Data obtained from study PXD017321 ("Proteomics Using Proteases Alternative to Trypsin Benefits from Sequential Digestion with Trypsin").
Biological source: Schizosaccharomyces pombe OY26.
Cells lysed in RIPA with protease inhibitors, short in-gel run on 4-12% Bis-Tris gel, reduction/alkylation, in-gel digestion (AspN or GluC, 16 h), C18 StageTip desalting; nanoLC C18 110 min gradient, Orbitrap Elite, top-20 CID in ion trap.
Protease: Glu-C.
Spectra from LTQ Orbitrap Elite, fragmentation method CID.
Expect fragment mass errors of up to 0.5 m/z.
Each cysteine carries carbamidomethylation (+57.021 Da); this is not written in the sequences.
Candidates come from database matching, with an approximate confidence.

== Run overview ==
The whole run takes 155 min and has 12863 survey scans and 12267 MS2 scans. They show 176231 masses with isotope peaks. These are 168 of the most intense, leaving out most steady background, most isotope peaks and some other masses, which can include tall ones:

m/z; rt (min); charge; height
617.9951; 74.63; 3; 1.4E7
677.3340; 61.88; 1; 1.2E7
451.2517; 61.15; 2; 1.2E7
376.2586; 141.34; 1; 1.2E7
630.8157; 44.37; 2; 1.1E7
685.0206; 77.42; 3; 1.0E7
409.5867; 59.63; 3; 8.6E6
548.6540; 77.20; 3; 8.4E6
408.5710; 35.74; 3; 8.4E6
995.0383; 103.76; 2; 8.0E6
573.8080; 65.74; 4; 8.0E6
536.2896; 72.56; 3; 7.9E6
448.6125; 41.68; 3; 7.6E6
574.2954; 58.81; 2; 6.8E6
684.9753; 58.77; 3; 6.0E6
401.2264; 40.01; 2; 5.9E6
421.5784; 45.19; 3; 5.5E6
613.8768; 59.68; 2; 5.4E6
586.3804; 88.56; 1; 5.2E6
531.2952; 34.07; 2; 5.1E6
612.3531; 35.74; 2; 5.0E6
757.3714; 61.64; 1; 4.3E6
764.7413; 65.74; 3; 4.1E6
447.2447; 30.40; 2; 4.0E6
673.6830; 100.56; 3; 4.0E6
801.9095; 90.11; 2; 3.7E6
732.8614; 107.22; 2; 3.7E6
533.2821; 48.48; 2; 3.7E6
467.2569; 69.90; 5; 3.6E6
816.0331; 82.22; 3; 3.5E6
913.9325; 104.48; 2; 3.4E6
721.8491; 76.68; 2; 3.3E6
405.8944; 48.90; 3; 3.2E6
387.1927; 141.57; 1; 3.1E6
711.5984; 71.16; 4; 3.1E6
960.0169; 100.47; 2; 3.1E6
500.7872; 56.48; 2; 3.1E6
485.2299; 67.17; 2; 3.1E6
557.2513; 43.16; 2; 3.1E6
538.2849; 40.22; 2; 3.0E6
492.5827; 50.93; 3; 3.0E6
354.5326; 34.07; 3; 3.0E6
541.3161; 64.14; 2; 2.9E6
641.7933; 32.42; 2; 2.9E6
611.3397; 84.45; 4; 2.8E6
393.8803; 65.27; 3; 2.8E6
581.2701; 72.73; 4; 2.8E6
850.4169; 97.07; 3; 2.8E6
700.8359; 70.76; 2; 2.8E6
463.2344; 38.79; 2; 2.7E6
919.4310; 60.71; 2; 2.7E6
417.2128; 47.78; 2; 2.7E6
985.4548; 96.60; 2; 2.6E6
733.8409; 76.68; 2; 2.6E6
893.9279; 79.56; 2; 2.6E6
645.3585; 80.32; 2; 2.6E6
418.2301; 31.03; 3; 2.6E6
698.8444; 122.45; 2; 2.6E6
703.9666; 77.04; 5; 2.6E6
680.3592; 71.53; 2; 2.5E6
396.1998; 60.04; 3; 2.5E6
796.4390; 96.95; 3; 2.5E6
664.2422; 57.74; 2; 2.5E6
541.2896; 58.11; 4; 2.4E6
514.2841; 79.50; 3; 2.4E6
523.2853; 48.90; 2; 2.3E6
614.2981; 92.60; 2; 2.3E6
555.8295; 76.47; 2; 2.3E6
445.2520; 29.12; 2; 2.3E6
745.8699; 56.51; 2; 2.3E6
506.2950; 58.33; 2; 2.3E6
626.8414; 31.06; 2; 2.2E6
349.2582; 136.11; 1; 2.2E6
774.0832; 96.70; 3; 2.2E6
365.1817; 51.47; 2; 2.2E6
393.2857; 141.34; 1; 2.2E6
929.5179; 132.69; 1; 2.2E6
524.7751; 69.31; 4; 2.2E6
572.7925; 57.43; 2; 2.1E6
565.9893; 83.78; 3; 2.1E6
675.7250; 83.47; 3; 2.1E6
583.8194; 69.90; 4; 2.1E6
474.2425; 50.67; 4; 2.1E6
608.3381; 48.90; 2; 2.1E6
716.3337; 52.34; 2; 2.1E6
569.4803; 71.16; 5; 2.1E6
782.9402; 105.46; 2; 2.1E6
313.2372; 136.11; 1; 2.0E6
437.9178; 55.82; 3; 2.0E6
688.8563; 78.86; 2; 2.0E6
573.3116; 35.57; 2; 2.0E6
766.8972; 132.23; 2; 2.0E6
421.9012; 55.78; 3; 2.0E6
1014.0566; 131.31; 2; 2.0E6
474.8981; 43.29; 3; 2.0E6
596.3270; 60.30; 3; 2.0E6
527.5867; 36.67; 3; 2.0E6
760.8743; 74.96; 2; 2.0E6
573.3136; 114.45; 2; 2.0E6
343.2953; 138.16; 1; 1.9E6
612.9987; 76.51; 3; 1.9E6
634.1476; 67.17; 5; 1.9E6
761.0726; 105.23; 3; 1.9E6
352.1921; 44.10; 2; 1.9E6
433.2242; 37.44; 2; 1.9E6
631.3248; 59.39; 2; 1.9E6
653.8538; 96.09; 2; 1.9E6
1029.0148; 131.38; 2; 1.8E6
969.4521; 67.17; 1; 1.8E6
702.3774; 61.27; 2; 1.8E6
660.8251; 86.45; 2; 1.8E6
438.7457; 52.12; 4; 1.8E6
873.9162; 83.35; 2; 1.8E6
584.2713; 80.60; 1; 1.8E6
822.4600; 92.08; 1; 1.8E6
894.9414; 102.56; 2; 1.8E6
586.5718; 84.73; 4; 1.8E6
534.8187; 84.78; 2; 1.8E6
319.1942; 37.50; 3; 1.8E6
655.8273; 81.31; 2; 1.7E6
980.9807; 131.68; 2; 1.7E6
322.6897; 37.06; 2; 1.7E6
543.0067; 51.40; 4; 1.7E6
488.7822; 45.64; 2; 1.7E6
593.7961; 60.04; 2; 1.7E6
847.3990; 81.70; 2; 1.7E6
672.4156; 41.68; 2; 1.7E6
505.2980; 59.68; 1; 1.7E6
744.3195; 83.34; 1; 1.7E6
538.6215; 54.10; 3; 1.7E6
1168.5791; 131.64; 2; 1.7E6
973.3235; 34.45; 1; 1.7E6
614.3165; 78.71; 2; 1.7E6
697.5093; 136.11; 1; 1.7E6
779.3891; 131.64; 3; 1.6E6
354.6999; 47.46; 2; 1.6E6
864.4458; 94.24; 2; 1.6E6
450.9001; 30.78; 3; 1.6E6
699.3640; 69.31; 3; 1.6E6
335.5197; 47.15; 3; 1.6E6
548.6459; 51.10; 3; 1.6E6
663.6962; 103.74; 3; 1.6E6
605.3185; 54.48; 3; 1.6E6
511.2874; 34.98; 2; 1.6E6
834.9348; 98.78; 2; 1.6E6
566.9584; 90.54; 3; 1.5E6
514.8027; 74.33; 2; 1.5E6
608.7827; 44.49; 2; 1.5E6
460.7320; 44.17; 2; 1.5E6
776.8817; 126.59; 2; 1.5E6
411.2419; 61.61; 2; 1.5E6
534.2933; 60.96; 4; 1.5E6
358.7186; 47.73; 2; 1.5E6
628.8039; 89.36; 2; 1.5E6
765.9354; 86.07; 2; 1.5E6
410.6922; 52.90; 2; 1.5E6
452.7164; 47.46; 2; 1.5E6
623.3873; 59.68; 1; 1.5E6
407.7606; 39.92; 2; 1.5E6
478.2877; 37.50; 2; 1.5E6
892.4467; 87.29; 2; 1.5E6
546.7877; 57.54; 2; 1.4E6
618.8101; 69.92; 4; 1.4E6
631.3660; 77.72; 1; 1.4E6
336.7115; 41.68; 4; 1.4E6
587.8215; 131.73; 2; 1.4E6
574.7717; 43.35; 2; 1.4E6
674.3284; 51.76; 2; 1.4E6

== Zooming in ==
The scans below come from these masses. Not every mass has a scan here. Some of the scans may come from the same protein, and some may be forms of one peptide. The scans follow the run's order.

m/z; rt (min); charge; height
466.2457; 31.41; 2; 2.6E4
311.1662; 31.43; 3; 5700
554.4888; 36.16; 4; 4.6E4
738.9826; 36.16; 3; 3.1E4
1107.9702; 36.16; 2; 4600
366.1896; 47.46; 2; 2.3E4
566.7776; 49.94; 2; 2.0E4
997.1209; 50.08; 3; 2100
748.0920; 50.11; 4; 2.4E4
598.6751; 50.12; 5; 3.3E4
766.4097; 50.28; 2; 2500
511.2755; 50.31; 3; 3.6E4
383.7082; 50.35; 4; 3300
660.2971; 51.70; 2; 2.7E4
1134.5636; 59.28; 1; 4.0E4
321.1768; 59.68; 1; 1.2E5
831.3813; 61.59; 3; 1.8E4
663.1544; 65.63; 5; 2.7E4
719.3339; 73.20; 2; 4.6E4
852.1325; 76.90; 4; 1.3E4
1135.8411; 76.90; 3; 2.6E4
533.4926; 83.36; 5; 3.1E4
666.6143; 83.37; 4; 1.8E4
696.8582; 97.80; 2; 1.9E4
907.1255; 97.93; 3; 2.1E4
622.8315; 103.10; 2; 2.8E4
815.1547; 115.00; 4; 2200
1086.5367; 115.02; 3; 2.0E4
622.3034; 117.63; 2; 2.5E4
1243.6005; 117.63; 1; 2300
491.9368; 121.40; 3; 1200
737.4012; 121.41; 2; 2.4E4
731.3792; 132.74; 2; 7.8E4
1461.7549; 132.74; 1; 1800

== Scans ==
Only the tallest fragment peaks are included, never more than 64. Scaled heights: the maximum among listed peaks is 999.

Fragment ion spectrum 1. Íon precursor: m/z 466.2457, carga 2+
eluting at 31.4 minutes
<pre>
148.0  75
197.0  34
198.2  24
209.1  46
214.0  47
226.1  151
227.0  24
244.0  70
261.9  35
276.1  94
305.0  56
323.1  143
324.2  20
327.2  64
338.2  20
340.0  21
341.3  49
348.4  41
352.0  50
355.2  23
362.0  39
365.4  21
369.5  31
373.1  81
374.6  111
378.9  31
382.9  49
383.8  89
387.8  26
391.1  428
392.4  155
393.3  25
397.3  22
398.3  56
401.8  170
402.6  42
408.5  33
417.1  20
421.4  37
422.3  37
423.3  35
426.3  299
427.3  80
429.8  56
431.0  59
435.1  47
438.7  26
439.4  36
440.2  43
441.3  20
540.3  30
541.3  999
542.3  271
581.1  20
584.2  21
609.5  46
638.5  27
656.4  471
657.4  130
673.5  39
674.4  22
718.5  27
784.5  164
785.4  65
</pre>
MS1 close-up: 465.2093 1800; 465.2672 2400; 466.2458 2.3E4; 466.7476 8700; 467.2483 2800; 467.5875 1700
Fragment ions:
y1 +E: 148.0
y2 +K: 276.1
y3 +D: 391.1
b3 +GRI: 327.2
b4 +V: 426.3
b5 +D: 541.3
b6 +D: 656.4
b7 +K: 784.5
y3-H2O: 373.1
b7-H2O(2+): 383.8
a4: 398.3
b4 M+1: 427.3
b5 M+1: 542.3
b6 M+1: 657.4
b7 M+1: 785.4
Best match: GRIVDDKE - secure, 99%

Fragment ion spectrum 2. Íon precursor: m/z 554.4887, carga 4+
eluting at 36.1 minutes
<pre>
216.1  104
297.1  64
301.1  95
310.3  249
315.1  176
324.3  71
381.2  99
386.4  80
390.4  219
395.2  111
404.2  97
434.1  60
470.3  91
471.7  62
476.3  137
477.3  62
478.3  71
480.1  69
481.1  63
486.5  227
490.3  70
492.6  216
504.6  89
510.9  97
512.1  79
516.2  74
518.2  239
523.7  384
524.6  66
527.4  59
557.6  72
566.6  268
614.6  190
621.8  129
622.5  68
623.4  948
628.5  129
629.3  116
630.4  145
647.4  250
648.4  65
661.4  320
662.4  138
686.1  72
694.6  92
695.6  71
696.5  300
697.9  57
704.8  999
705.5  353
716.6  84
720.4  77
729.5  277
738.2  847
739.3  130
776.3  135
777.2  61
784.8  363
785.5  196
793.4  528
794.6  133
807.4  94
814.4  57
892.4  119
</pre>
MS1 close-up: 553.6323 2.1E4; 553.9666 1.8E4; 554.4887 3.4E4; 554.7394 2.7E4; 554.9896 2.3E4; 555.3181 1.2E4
Fragment ions:
y6: 628.5
y7 +T: 729.5
y9(2+) +NQ: 486.5
y10(2+) +C: 566.6
y11(2+) +N: 623.4
y12(2+) +Y: 704.8
y13(2+) +C: 784.8
y13(3+): 523.7
b3 +CTK: 390.4
b6 +GSI: 647.4
b6(2+): 324.3
b7 +C: 807.4
b7(2+): 404.2
b17(3+): 661.4
b5-H2O: 516.2
b6-NH3: 630.4
b6 M+1: 648.4
Best match: CTKGSICYNCNQTGHKASE - secure, 99%

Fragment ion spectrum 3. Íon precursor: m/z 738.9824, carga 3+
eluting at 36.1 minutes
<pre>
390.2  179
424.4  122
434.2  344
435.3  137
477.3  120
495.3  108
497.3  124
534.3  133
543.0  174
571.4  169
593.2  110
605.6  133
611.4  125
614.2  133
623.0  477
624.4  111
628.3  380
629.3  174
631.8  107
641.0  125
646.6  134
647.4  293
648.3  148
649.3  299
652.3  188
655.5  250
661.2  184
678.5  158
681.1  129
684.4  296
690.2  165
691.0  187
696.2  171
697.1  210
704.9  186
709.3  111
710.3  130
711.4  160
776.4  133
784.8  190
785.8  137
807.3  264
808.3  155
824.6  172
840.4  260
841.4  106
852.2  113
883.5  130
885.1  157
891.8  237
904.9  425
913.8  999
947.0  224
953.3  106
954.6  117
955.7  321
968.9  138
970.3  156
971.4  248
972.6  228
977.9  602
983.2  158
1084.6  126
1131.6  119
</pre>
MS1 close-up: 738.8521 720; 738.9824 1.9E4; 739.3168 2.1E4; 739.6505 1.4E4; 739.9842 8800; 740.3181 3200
The same neutral mass as scan 2, in a different charge state and at about the same time. Shared peaks include that scan's b3, b6, b7, y6, y12(2+) and y13(2+).
Fragment ions:
y4: 434.2
y5 +H: 571.4
y6 +G: 628.3
y9 +NQT: 971.4
y10 +C: 1131.6
y12(2+) +YN: 704.9
y13(2+) +C: 784.8
y15(2+) +SI: 885.1
y16(2+) +G: 913.8
y17(2+) +K: 977.9
b3 +CTK: 390.2
b5 +GS: 534.3
b6 +I: 647.4
b7 +C: 807.3
b8 +Y: 970.3
b9(2+) +N: 543.0
b16(2+): 955.7
y8-NH3: 840.4
b8-NH3: 953.3
b10(2+) or y11(2+): 623.0
y4 M+1: 435.3
b6 M+1: 648.3
b7 M+1: 808.3
Best match: CTKGSICYNCNQTGHKASE - secure, 99%

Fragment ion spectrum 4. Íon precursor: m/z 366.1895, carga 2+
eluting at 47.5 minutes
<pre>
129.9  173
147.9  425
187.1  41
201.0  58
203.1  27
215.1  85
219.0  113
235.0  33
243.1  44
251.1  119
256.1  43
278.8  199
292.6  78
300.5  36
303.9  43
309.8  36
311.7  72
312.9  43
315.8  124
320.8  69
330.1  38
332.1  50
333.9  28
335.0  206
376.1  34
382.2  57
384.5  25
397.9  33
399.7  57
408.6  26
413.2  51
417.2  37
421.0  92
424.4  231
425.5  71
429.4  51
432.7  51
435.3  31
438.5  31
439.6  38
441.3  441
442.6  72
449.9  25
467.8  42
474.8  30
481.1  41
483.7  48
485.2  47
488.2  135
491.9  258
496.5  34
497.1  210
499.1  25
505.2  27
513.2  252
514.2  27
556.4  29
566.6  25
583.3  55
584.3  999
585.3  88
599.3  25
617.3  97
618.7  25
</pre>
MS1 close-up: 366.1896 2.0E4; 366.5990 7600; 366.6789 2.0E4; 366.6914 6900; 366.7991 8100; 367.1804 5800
Fragment ions: none made
Best match: no reliable match

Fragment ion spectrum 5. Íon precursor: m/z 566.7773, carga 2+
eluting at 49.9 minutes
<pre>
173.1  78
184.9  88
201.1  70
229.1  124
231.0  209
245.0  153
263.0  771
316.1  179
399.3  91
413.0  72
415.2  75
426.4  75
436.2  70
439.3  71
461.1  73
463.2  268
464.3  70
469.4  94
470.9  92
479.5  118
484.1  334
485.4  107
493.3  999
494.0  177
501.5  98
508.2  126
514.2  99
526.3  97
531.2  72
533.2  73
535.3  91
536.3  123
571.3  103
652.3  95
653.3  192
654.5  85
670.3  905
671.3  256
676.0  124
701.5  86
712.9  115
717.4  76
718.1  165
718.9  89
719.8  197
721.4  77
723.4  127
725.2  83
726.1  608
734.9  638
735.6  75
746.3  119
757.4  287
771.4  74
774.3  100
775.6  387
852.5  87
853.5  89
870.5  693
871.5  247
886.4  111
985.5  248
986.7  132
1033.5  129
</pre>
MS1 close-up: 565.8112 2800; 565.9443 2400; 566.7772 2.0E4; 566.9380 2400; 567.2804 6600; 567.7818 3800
Fragment ions:
y2 +DE: 263.0
y4 +SL: 463.2
y10: 1033.5
b4: 399.3
b6 +GD: 571.3
b7 +V: 670.3
b8 +S: 757.4
b9 +L: 870.5
b10 +D: 985.5
b10(2+): 493.3
b5-NH3: 439.3
b7-H2O: 652.3
b7-NH3: 653.3
b9-H2O: 852.5
b9-NH3: 853.5
y4 M+1: 464.3
b7-NH3 M+1: 654.5
b7 M+1: 671.3
b9 M+1: 871.5
Best match: VGKNGDVSLDE - secure, 99%

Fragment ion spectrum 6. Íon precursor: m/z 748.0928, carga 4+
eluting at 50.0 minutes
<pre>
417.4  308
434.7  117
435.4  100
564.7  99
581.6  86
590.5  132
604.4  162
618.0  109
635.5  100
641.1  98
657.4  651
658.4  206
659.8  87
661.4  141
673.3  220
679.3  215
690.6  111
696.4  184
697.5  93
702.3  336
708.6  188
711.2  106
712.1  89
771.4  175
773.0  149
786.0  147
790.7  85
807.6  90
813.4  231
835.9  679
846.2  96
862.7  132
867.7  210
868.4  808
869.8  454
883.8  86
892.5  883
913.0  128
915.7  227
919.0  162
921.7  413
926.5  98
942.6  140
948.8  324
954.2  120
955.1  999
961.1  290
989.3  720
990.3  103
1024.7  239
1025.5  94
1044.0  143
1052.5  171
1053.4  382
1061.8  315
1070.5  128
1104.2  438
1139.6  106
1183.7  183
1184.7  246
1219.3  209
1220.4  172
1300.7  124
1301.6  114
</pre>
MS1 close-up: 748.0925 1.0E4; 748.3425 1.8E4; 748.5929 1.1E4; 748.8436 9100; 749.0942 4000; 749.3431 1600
Fragment ions:
y6: 657.4
y7 +N: 771.4
y8 +P: 868.4
y11 +PSS: 1139.6
y14(2+) +RDC: 786.0
y15(2+) +V: 835.9
y18(2+) +GHL: 989.3
y19(2+) +A: 1024.7
y22(2+) +CGT: 1183.7
y23(2+) +A: 1219.3
y24(2+) +Y: 1300.7
y24(3+): 867.7
b10: 1070.5
b11(2+) +H: 604.4
b15(2+): 846.2
b19(2+): 1061.8
y10-NH3: 1025.5
y23(3+) or a7: 813.4
b10-H2O or b19-H2O(2+): 1052.5
y6 M+1: 658.4
Best match: KTCYACGTAGHLVRDCPSSPNPRQGAE - secure, 99%

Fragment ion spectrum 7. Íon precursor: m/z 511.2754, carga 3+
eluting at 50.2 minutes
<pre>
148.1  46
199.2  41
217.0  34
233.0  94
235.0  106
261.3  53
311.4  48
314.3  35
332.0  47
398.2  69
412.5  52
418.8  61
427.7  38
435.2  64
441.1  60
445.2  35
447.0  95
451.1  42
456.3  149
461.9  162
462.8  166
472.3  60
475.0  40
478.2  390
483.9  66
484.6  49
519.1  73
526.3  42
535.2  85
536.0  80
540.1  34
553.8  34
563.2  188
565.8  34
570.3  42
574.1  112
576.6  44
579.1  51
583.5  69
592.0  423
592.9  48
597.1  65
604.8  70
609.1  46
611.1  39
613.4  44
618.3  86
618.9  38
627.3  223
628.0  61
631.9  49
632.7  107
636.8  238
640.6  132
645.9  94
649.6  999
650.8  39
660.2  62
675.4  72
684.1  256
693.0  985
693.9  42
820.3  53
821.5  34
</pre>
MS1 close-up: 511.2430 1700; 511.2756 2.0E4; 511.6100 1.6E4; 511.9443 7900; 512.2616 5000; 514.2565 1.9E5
Fragment ions:
y1 +E: 148.1
y2 +S: 235.0
y8(2+): 447.0
y11(2+) +HKN: 636.8
b3 +FLH: 398.2
b7(2+): 435.2
b9(2+) +SL: 535.2
b10(2+) +L: 592.0
b11(2+) +D: 649.6
y2-H2O: 217.0
y11-H2O(2+): 627.3
a2: 233.0
b12-H2O(2+) or y12-H2O(2+): 684.1
y12(2+) or b12(2+): 693.0
Best match: FLHKNTKSLLDSE - secure, 99%

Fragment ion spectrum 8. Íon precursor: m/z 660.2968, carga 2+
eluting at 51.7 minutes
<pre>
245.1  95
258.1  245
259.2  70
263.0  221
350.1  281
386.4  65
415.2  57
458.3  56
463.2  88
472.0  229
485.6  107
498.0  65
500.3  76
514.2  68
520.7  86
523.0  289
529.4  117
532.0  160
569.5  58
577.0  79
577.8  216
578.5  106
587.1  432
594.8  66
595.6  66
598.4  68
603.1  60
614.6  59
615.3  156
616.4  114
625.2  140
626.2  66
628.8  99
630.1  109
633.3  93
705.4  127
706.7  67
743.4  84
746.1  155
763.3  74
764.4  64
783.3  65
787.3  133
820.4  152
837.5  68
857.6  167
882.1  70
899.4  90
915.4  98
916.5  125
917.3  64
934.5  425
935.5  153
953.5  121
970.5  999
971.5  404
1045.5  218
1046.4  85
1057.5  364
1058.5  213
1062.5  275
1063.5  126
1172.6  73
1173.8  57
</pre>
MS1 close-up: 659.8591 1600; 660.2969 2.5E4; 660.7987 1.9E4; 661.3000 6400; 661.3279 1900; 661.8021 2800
Fragment ions:
y2 +DE: 263.0
y3 +S: 350.1
y4 +I: 463.2
y6 +KN: 705.4
y7 +D: 820.4
y8 +N: 934.5
y9 +Q: 1062.5
y9(2+): 532.0
b2 +AW: 258.1
b4 +QN: 500.3
b5 +D: 615.3
b6 +K: 743.4
b8 +NI: 970.5
b9 +S: 1057.5
b9(2+): 529.4
b10 +D: 1172.6
b10(2+): 587.1
y2-H2O: 245.1
y9-NH3: 1045.5
b8-NH3: 953.5
y8 M+1: 935.5
b8 M+1: 971.5
y9-NH3 M+1: 1046.4
b9 M+1: 1058.5
y9 M+1: 1063.5
b10 M+1: 1173.8
Best match: AWQNDKNISDE - secure, 99%

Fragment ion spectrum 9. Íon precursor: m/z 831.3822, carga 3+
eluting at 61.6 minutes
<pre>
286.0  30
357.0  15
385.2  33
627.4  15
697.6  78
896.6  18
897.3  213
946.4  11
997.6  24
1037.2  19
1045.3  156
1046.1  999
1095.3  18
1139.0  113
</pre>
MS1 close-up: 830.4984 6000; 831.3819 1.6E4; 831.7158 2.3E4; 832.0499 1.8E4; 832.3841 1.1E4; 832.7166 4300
Fragment ions:
y18(2+): 1045.3
y18(3+): 697.6
b3-H2O: 286.0
b4-H2O: 385.2
y15(2+) or a9: 897.3
Best match: SESVPTVPQTTRPGPRCYNCGE - uncertain, 60%

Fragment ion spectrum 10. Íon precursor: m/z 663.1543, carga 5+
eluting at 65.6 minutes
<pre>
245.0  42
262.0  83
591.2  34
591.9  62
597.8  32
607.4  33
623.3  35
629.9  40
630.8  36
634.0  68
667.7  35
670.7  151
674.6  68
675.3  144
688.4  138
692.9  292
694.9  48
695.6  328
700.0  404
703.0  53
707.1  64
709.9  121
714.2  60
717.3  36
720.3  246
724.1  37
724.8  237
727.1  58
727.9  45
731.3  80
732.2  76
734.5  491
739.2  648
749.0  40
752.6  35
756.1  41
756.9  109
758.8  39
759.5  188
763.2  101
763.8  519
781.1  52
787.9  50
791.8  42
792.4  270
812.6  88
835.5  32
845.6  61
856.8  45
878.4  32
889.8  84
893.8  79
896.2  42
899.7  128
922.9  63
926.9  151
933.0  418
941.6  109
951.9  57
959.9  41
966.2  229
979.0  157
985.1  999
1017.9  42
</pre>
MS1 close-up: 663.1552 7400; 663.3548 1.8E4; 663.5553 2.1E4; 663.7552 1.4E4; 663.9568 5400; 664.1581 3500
Fragment ions: none made
Best match: unidentified

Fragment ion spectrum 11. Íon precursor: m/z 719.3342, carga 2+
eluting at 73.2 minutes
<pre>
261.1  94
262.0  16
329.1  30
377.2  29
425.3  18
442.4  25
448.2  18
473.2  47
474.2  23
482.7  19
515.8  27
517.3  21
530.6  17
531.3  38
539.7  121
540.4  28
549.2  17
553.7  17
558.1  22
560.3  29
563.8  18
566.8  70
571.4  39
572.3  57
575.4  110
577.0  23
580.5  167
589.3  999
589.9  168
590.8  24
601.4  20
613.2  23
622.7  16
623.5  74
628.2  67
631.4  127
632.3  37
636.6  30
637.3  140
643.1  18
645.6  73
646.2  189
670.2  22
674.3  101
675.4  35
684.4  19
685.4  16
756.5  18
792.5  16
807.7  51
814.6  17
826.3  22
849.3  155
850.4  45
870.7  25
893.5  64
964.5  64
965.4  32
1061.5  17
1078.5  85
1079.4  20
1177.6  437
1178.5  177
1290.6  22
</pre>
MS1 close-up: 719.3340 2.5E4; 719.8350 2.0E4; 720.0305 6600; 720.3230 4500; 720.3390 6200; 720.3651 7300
Fragment ions:
y2 +IE: 261.1
y5 +DNV: 589.3
b5: 473.2
b6 +S: 560.3
b7 +A: 631.4
b9 +AF: 849.3
b10 +D: 964.5
b11 +N: 1078.5
b11(2+): 539.7
b12 +V: 1177.6
b13 +I: 1290.6
b13(2+): 646.2
y5-H2O: 571.4
y5-NH3: 572.3
b7-H2O: 613.2
b12-H2O(2+): 580.5
a8: 674.3
b7 M+1: 632.3
b9 M+1: 850.4
b11 M+1: 1079.4
b12 M+1: 1178.5
Best match: RGGSDSAAFDNVIE - secure, 99%

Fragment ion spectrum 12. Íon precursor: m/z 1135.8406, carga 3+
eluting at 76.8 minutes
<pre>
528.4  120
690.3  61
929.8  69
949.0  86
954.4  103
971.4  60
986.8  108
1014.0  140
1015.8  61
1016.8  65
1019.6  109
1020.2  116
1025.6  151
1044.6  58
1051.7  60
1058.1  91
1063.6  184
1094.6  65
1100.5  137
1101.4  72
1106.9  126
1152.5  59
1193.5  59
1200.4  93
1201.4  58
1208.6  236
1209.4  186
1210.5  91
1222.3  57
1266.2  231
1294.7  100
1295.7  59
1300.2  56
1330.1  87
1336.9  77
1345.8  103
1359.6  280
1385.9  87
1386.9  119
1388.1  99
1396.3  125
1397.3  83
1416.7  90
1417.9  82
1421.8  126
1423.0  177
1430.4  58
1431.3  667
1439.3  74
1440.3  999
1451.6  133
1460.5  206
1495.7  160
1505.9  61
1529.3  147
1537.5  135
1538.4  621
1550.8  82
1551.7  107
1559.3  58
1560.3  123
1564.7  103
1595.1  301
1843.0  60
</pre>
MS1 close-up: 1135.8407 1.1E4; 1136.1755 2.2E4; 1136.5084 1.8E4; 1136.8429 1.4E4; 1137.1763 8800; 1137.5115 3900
Fragment ions:
y5: 528.4
y15: 1564.7
y23(2+): 1330.1
y28(2+): 1559.3
b6: 690.3
b21(2+): 1208.6
b23(2+) +NC: 1345.8
b24(2+) +T: 1396.3
b27(2+) +SPV: 1537.5
b27(3+): 1025.6
b9-NH3: 971.4
b18-H2O(2+): 1058.1
Best match: CQQASDGQLCYKCNQPGHIAVNCTSPVIEA - probable, 90%

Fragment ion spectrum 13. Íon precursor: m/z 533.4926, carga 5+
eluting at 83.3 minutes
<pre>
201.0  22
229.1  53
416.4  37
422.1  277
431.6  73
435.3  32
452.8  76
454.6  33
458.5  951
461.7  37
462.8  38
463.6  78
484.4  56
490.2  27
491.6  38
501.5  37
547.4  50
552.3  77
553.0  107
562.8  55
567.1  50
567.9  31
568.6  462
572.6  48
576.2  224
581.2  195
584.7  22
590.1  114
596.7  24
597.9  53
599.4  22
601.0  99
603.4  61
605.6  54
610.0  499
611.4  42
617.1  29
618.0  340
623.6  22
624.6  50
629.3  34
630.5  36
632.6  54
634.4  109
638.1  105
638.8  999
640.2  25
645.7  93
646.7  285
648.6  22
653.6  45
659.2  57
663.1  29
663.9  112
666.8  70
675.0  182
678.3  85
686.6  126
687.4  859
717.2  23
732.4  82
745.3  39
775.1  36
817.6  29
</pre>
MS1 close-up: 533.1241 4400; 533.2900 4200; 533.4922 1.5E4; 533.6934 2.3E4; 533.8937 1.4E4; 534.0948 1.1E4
Fragment ions:
y11(2+): 610.0
y12(2+) +G: 638.8
y13(3+) +P: 458.5
y20(3+): 732.4
b2 +ID: 229.1
b6: 745.3
b10(2+): 590.1
b11(2+) +L: 646.7
b5-H2O: 599.4
y13-NH3(2+) or y13-H2O(2+): 678.3
Best match: IDLKFQGKTFLPGDGGLVKRTVNC - secure, 99%

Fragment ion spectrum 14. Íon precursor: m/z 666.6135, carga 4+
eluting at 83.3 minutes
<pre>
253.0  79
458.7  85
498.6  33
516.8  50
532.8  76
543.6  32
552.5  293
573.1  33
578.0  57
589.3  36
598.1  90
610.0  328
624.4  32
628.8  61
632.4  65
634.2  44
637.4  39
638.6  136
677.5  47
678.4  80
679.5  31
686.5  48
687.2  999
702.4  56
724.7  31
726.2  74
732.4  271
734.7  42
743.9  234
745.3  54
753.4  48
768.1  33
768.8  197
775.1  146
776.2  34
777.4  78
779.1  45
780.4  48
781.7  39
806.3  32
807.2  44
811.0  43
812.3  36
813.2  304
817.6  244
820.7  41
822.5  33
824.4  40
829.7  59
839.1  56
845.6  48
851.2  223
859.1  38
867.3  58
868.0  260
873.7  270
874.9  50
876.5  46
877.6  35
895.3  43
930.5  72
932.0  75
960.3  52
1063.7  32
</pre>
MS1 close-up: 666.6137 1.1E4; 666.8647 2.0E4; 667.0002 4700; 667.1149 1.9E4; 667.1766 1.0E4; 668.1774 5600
Same neutral mass as scan 13, at another charge and at about the same time. Shared peaks include scan 13's b6, y11(2+), y12(2+) and y20(3+).
Fragment ions:
y6: 777.4
y7 +V: 876.5
y10(2+) +GGL: 552.5
y11(2+) +D: 610.0
y12(2+) +G: 638.6
y13(2+) +P: 687.2
y14(2+) +L: 743.9
y20(3+): 732.4
y21(3+) +K: 775.1
y23(3+) +DL: 851.2
b6: 745.3
b8 +GK: 930.5
Best match: IDLKFQGKTFLPGDGGLVKRTVNC - secure, 99%

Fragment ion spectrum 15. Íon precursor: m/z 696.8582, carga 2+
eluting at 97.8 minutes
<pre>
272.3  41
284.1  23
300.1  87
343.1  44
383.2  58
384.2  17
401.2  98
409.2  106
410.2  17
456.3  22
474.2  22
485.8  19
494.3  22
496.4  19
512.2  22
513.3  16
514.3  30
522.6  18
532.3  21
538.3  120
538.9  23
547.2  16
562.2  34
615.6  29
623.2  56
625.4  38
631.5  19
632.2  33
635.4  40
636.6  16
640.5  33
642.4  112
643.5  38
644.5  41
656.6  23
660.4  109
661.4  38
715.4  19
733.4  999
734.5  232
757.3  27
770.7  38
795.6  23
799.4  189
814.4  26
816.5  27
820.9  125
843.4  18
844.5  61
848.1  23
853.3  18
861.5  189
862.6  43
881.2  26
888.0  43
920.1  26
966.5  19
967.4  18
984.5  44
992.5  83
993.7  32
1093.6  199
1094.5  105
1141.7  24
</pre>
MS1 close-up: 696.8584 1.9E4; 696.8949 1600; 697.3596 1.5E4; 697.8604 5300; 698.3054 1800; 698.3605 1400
Fragment ions: none made
Best match: unknown

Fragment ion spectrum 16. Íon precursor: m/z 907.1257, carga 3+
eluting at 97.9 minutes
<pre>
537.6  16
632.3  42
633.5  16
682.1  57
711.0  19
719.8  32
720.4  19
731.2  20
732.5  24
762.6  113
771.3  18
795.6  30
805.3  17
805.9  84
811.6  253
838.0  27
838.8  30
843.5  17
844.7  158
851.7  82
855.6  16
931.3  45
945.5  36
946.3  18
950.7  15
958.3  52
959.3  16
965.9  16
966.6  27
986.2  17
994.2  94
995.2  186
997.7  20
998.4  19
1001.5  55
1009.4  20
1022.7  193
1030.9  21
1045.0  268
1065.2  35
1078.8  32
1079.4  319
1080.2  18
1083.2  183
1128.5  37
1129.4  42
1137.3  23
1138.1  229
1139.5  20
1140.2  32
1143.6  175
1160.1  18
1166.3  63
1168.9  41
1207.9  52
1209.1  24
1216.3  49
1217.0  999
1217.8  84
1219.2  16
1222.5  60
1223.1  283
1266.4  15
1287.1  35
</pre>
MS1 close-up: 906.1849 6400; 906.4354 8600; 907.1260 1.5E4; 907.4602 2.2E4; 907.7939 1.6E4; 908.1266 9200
Fragment ions:
y5: 632.3
y6 +V: 731.2
y18(2+): 1001.5
y19(2+) +Y: 1083.2
y22(2+) +PGI: 1217.0
y22(3+): 811.6
b18(2+): 945.5
b19(2+) +V: 995.2
b20(2+) +V: 1045.0
b21(2+) +W: 1138.1
b22(2+) +G: 1166.3
b23(2+) +I: 1223.1
y14(2+) or y23(3+): 844.7
y5 M+1: 633.5
Best match: TSVPGIYAAGDCRRGQSLVVWGIQE - secure, 99%

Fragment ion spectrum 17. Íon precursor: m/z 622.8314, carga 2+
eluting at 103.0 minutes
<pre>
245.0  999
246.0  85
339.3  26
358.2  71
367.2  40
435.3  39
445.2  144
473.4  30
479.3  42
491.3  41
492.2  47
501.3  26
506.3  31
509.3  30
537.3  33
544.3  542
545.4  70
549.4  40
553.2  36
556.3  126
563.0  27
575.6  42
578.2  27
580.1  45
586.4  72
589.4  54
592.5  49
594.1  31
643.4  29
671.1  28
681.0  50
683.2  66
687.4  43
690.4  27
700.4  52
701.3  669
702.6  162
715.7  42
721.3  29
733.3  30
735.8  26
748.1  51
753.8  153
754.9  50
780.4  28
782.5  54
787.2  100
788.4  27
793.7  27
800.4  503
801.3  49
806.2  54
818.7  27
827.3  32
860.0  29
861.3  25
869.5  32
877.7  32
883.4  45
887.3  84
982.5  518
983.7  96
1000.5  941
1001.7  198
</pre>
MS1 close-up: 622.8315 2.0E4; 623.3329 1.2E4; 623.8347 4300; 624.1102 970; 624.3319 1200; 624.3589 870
Fragment ions:
y2 +PE: 245.0
y3 +L: 358.2
y4 +S: 445.2
y5 +V: 544.3
y6 +V: 643.4
y7 +G: 700.4
y8 +S: 787.2
b7: 701.3
b8 +V: 800.4
b9 +S: 887.3
b10 +L: 1000.5
b10-H2O: 982.5
y5 M+1: 545.4
y8 M+1: 788.4
b8 M+1: 801.3
Best match: LLCASGVVSLPE - secure, 99%

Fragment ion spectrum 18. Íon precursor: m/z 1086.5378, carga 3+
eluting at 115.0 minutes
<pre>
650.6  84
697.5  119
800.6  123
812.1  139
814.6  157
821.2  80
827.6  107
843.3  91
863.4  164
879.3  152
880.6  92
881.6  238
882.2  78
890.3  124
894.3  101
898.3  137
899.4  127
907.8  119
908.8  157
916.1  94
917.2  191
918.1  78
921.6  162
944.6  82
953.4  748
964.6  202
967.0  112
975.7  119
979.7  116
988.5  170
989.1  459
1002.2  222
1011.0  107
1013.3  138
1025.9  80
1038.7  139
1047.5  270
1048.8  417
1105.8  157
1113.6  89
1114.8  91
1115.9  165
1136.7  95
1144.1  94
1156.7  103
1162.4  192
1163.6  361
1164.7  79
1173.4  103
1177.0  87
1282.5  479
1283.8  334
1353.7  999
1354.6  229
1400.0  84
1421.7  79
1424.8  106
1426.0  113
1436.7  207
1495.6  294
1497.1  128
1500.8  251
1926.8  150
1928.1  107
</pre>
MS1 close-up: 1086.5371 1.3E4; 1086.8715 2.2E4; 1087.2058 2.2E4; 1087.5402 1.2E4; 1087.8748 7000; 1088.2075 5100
Fragment ions:
y15: 1282.5
y16 +A: 1353.7
y18 +AA: 1495.6
y31(2+): 1421.7
b8: 863.4
b10 +LA: 1047.5
b11 +D: 1162.4
b17(2+): 882.2
b19(2+) +AA: 953.4
b20(2+) +A: 988.5
b31(2+): 1436.7
b20-H2O(2+): 979.7
y16 M+1: 1354.6
Best match: GTEQTKAFLADPSAFVVAAAPAAAAGGEAEAPAAE - probable, 90%

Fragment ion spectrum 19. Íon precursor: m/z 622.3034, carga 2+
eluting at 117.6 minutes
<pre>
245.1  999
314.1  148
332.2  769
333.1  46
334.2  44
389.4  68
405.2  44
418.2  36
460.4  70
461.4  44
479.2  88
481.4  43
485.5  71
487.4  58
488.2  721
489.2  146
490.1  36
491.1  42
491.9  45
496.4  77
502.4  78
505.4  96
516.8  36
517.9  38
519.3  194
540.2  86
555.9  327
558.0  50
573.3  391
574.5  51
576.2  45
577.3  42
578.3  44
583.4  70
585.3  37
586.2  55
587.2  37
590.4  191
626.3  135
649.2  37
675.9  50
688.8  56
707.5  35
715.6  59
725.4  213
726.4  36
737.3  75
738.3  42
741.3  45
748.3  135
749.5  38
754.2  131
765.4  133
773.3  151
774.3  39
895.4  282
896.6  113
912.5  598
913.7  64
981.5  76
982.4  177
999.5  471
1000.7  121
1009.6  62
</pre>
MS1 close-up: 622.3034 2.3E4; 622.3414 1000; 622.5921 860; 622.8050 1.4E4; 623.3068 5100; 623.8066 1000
Fragment ions:
y2 +PE: 245.1
y3 +S: 332.2
y4 +F: 479.2
y5 +F: 626.3
y6 +V: 725.4
y9 +IGN: 1009.6
b4: 405.2
b5 +N: 519.3
b7 +VF: 765.4
b8 +F: 912.5
b9 +S: 999.5
y3-H2O: 314.1
b7-NH3: 748.3
b8-NH3: 895.4
b9-H2O: 981.5
b9-NH3: 982.4
y6 M+1: 726.4
b8 M+1: 913.7
b9 M+1: 1000.7
Best match: YAIGNVFFSPE - secure, 99%

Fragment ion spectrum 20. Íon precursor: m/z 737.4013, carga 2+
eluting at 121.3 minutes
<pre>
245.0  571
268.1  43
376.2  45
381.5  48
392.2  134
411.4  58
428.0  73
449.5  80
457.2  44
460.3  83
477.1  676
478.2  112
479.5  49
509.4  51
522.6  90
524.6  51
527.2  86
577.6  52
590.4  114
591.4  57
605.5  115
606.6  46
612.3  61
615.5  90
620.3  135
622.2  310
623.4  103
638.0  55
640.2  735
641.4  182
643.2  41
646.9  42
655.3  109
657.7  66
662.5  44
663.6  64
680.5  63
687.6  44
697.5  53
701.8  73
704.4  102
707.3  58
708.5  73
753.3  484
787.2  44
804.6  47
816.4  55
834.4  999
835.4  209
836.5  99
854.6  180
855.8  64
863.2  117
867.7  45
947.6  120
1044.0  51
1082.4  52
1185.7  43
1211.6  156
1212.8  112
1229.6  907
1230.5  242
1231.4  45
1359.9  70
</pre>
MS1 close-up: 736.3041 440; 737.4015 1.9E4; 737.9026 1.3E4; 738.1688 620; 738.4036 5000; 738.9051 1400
Fragment ions:
y2 +PE: 245.0
y3 +F: 392.2
y5 +NN: 620.3
y7 +LT: 834.4
y8 +L: 947.6
b5: 527.2
b6 +L: 640.2
b7 +L: 753.3
b8 +T: 854.6
b11 +NNF: 1229.6
y6-NH3: 704.4
y7-H2O: 816.4
b3-H2O: 268.1
b5-H2O: 509.4
b6-H2O: 622.2
b11-H2O: 1211.6
a6: 612.3
b6 M+1: 641.4
y7 M+1: 835.4
b11-H2O M+1: 1212.8
b11 M+1: 1230.5
Best match: ALTQLLLTNNFPE - secure, 99%

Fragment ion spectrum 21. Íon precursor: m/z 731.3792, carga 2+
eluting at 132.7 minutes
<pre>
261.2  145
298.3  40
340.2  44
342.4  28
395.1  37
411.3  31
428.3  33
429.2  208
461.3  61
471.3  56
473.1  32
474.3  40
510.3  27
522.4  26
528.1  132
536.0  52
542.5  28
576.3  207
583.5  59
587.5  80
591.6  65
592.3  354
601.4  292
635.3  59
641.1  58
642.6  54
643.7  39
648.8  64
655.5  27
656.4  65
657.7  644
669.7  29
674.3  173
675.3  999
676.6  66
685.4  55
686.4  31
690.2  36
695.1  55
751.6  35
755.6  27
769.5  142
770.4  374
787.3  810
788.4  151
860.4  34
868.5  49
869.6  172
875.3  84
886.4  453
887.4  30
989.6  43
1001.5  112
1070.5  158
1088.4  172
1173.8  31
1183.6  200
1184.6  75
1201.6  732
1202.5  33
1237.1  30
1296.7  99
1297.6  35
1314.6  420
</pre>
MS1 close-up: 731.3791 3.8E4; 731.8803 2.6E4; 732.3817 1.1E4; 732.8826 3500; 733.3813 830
Fragment ions:
y2 +IE: 261.2
y4 +SL: 461.3
y5 +D: 576.3
y6 +V: 675.3
y7 +I: 788.4
y8 +S: 875.3
y9 +N: 989.6
b4: 473.1
b6 +NS: 674.3
b7 +I: 787.3
b8 +V: 886.4
b9 +D: 1001.5
b10 +S: 1088.4
b11 +L: 1201.6
b12 +I: 1314.6
b7-H2O: 769.5
b8-H2O: 868.5
b8-NH3: 869.6
b10-H2O: 1070.5
b11-H2O: 1183.6
b12-H2O: 1296.7
b7-NH3 or y7-H2O: 770.4
b8 M+1: 887.4
b11 M+1: 1202.5
Best match: LIDMNSIVDSLIE - secure, 99%

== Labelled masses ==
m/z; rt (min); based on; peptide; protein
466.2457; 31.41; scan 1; GRIVDDKE; glt1
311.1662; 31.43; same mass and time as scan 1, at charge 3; GRIVDDKE; glt1
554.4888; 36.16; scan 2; CTKGSICYNCNQTGHKASE; byr3
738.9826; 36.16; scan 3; CTKGSICYNCNQTGHKASE; byr3
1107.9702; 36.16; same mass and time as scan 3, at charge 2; CTKGSICYNCNQTGHKASE; byr3
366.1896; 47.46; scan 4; unlabelled; -
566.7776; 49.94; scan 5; VGKNGDVSLDE; glt1
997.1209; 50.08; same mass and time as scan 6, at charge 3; KTCYACGTAGHLVRDCPSSPNPRQGAE; byr3
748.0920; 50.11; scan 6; KTCYACGTAGHLVRDCPSSPNPRQGAE; byr3
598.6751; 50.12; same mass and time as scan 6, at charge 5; KTCYACGTAGHLVRDCPSSPNPRQGAE; byr3
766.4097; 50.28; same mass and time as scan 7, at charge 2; FLHKNTKSLLDSE; glt1
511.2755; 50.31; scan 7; FLHKNTKSLLDSE; glt1
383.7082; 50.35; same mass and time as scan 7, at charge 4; FLHKNTKSLLDSE; glt1
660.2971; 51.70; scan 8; AWQNDKNISDE; glt1
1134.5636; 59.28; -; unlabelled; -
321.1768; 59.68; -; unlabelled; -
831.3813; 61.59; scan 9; SESVPTVPQTTRPGPRCYNCGE (uncertain); byr3, if the peptide is right
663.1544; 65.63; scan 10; unlabelled; -
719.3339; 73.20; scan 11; RGGSDSAAFDNVIE; glt1
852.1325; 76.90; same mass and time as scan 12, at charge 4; CQQASDGQLCYKCNQPGHIAVNCTSPVIEA; byr3
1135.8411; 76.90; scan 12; CQQASDGQLCYKCNQPGHIAVNCTSPVIEA; byr3
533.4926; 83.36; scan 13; IDLKFQGKTFLPGDGGLVKRTVNC; glt1
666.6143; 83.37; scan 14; IDLKFQGKTFLPGDGGLVKRTVNC; glt1
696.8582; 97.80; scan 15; unlabelled; -
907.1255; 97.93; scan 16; TSVPGIYAAGDCRRGQSLVVWGIQE; glt1
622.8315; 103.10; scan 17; LLCASGVVSLPE; glt1
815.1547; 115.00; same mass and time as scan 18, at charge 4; GTEQTKAFLADPSAFVVAAAPAAAAGGEAEAPAAE; rpp0
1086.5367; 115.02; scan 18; GTEQTKAFLADPSAFVVAAAPAAAAGGEAEAPAAE; rpp0
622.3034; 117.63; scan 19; YAIGNVFFSPE; glt1
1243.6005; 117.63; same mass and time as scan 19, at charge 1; YAIGNVFFSPE; glt1
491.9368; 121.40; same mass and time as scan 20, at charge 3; ALTQLLLTNNFPE; glt1
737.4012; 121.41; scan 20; ALTQLLLTNNFPE; glt1
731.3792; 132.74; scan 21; LIDMNSIVDSLIE; glt1
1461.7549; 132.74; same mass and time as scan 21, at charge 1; LIDMNSIVDSLIE; glt1

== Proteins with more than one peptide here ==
- Scans 1, 5, 7, 8, 11, 13, 14, 16, 17, 19, 20 and 21: 11 peptides of Glutamate synthase [NADH] (glt1, Q9C102). These scans cover residues 140-150, 341-366, 375-385, 471-478, 497-509, 1691-1703, 1828-1838, 1874-1886, 2056-2080 and 2088-2111 of its 2111 residues.
- Scans 2, 3, 6 and 12: 3 peptides of Cellular nucleic acid-binding protein homolog (byr3, P36627). These scans cover residues 32-50, 58-84 and 150-179 of its 179 residues. Scan 9 may belong here too.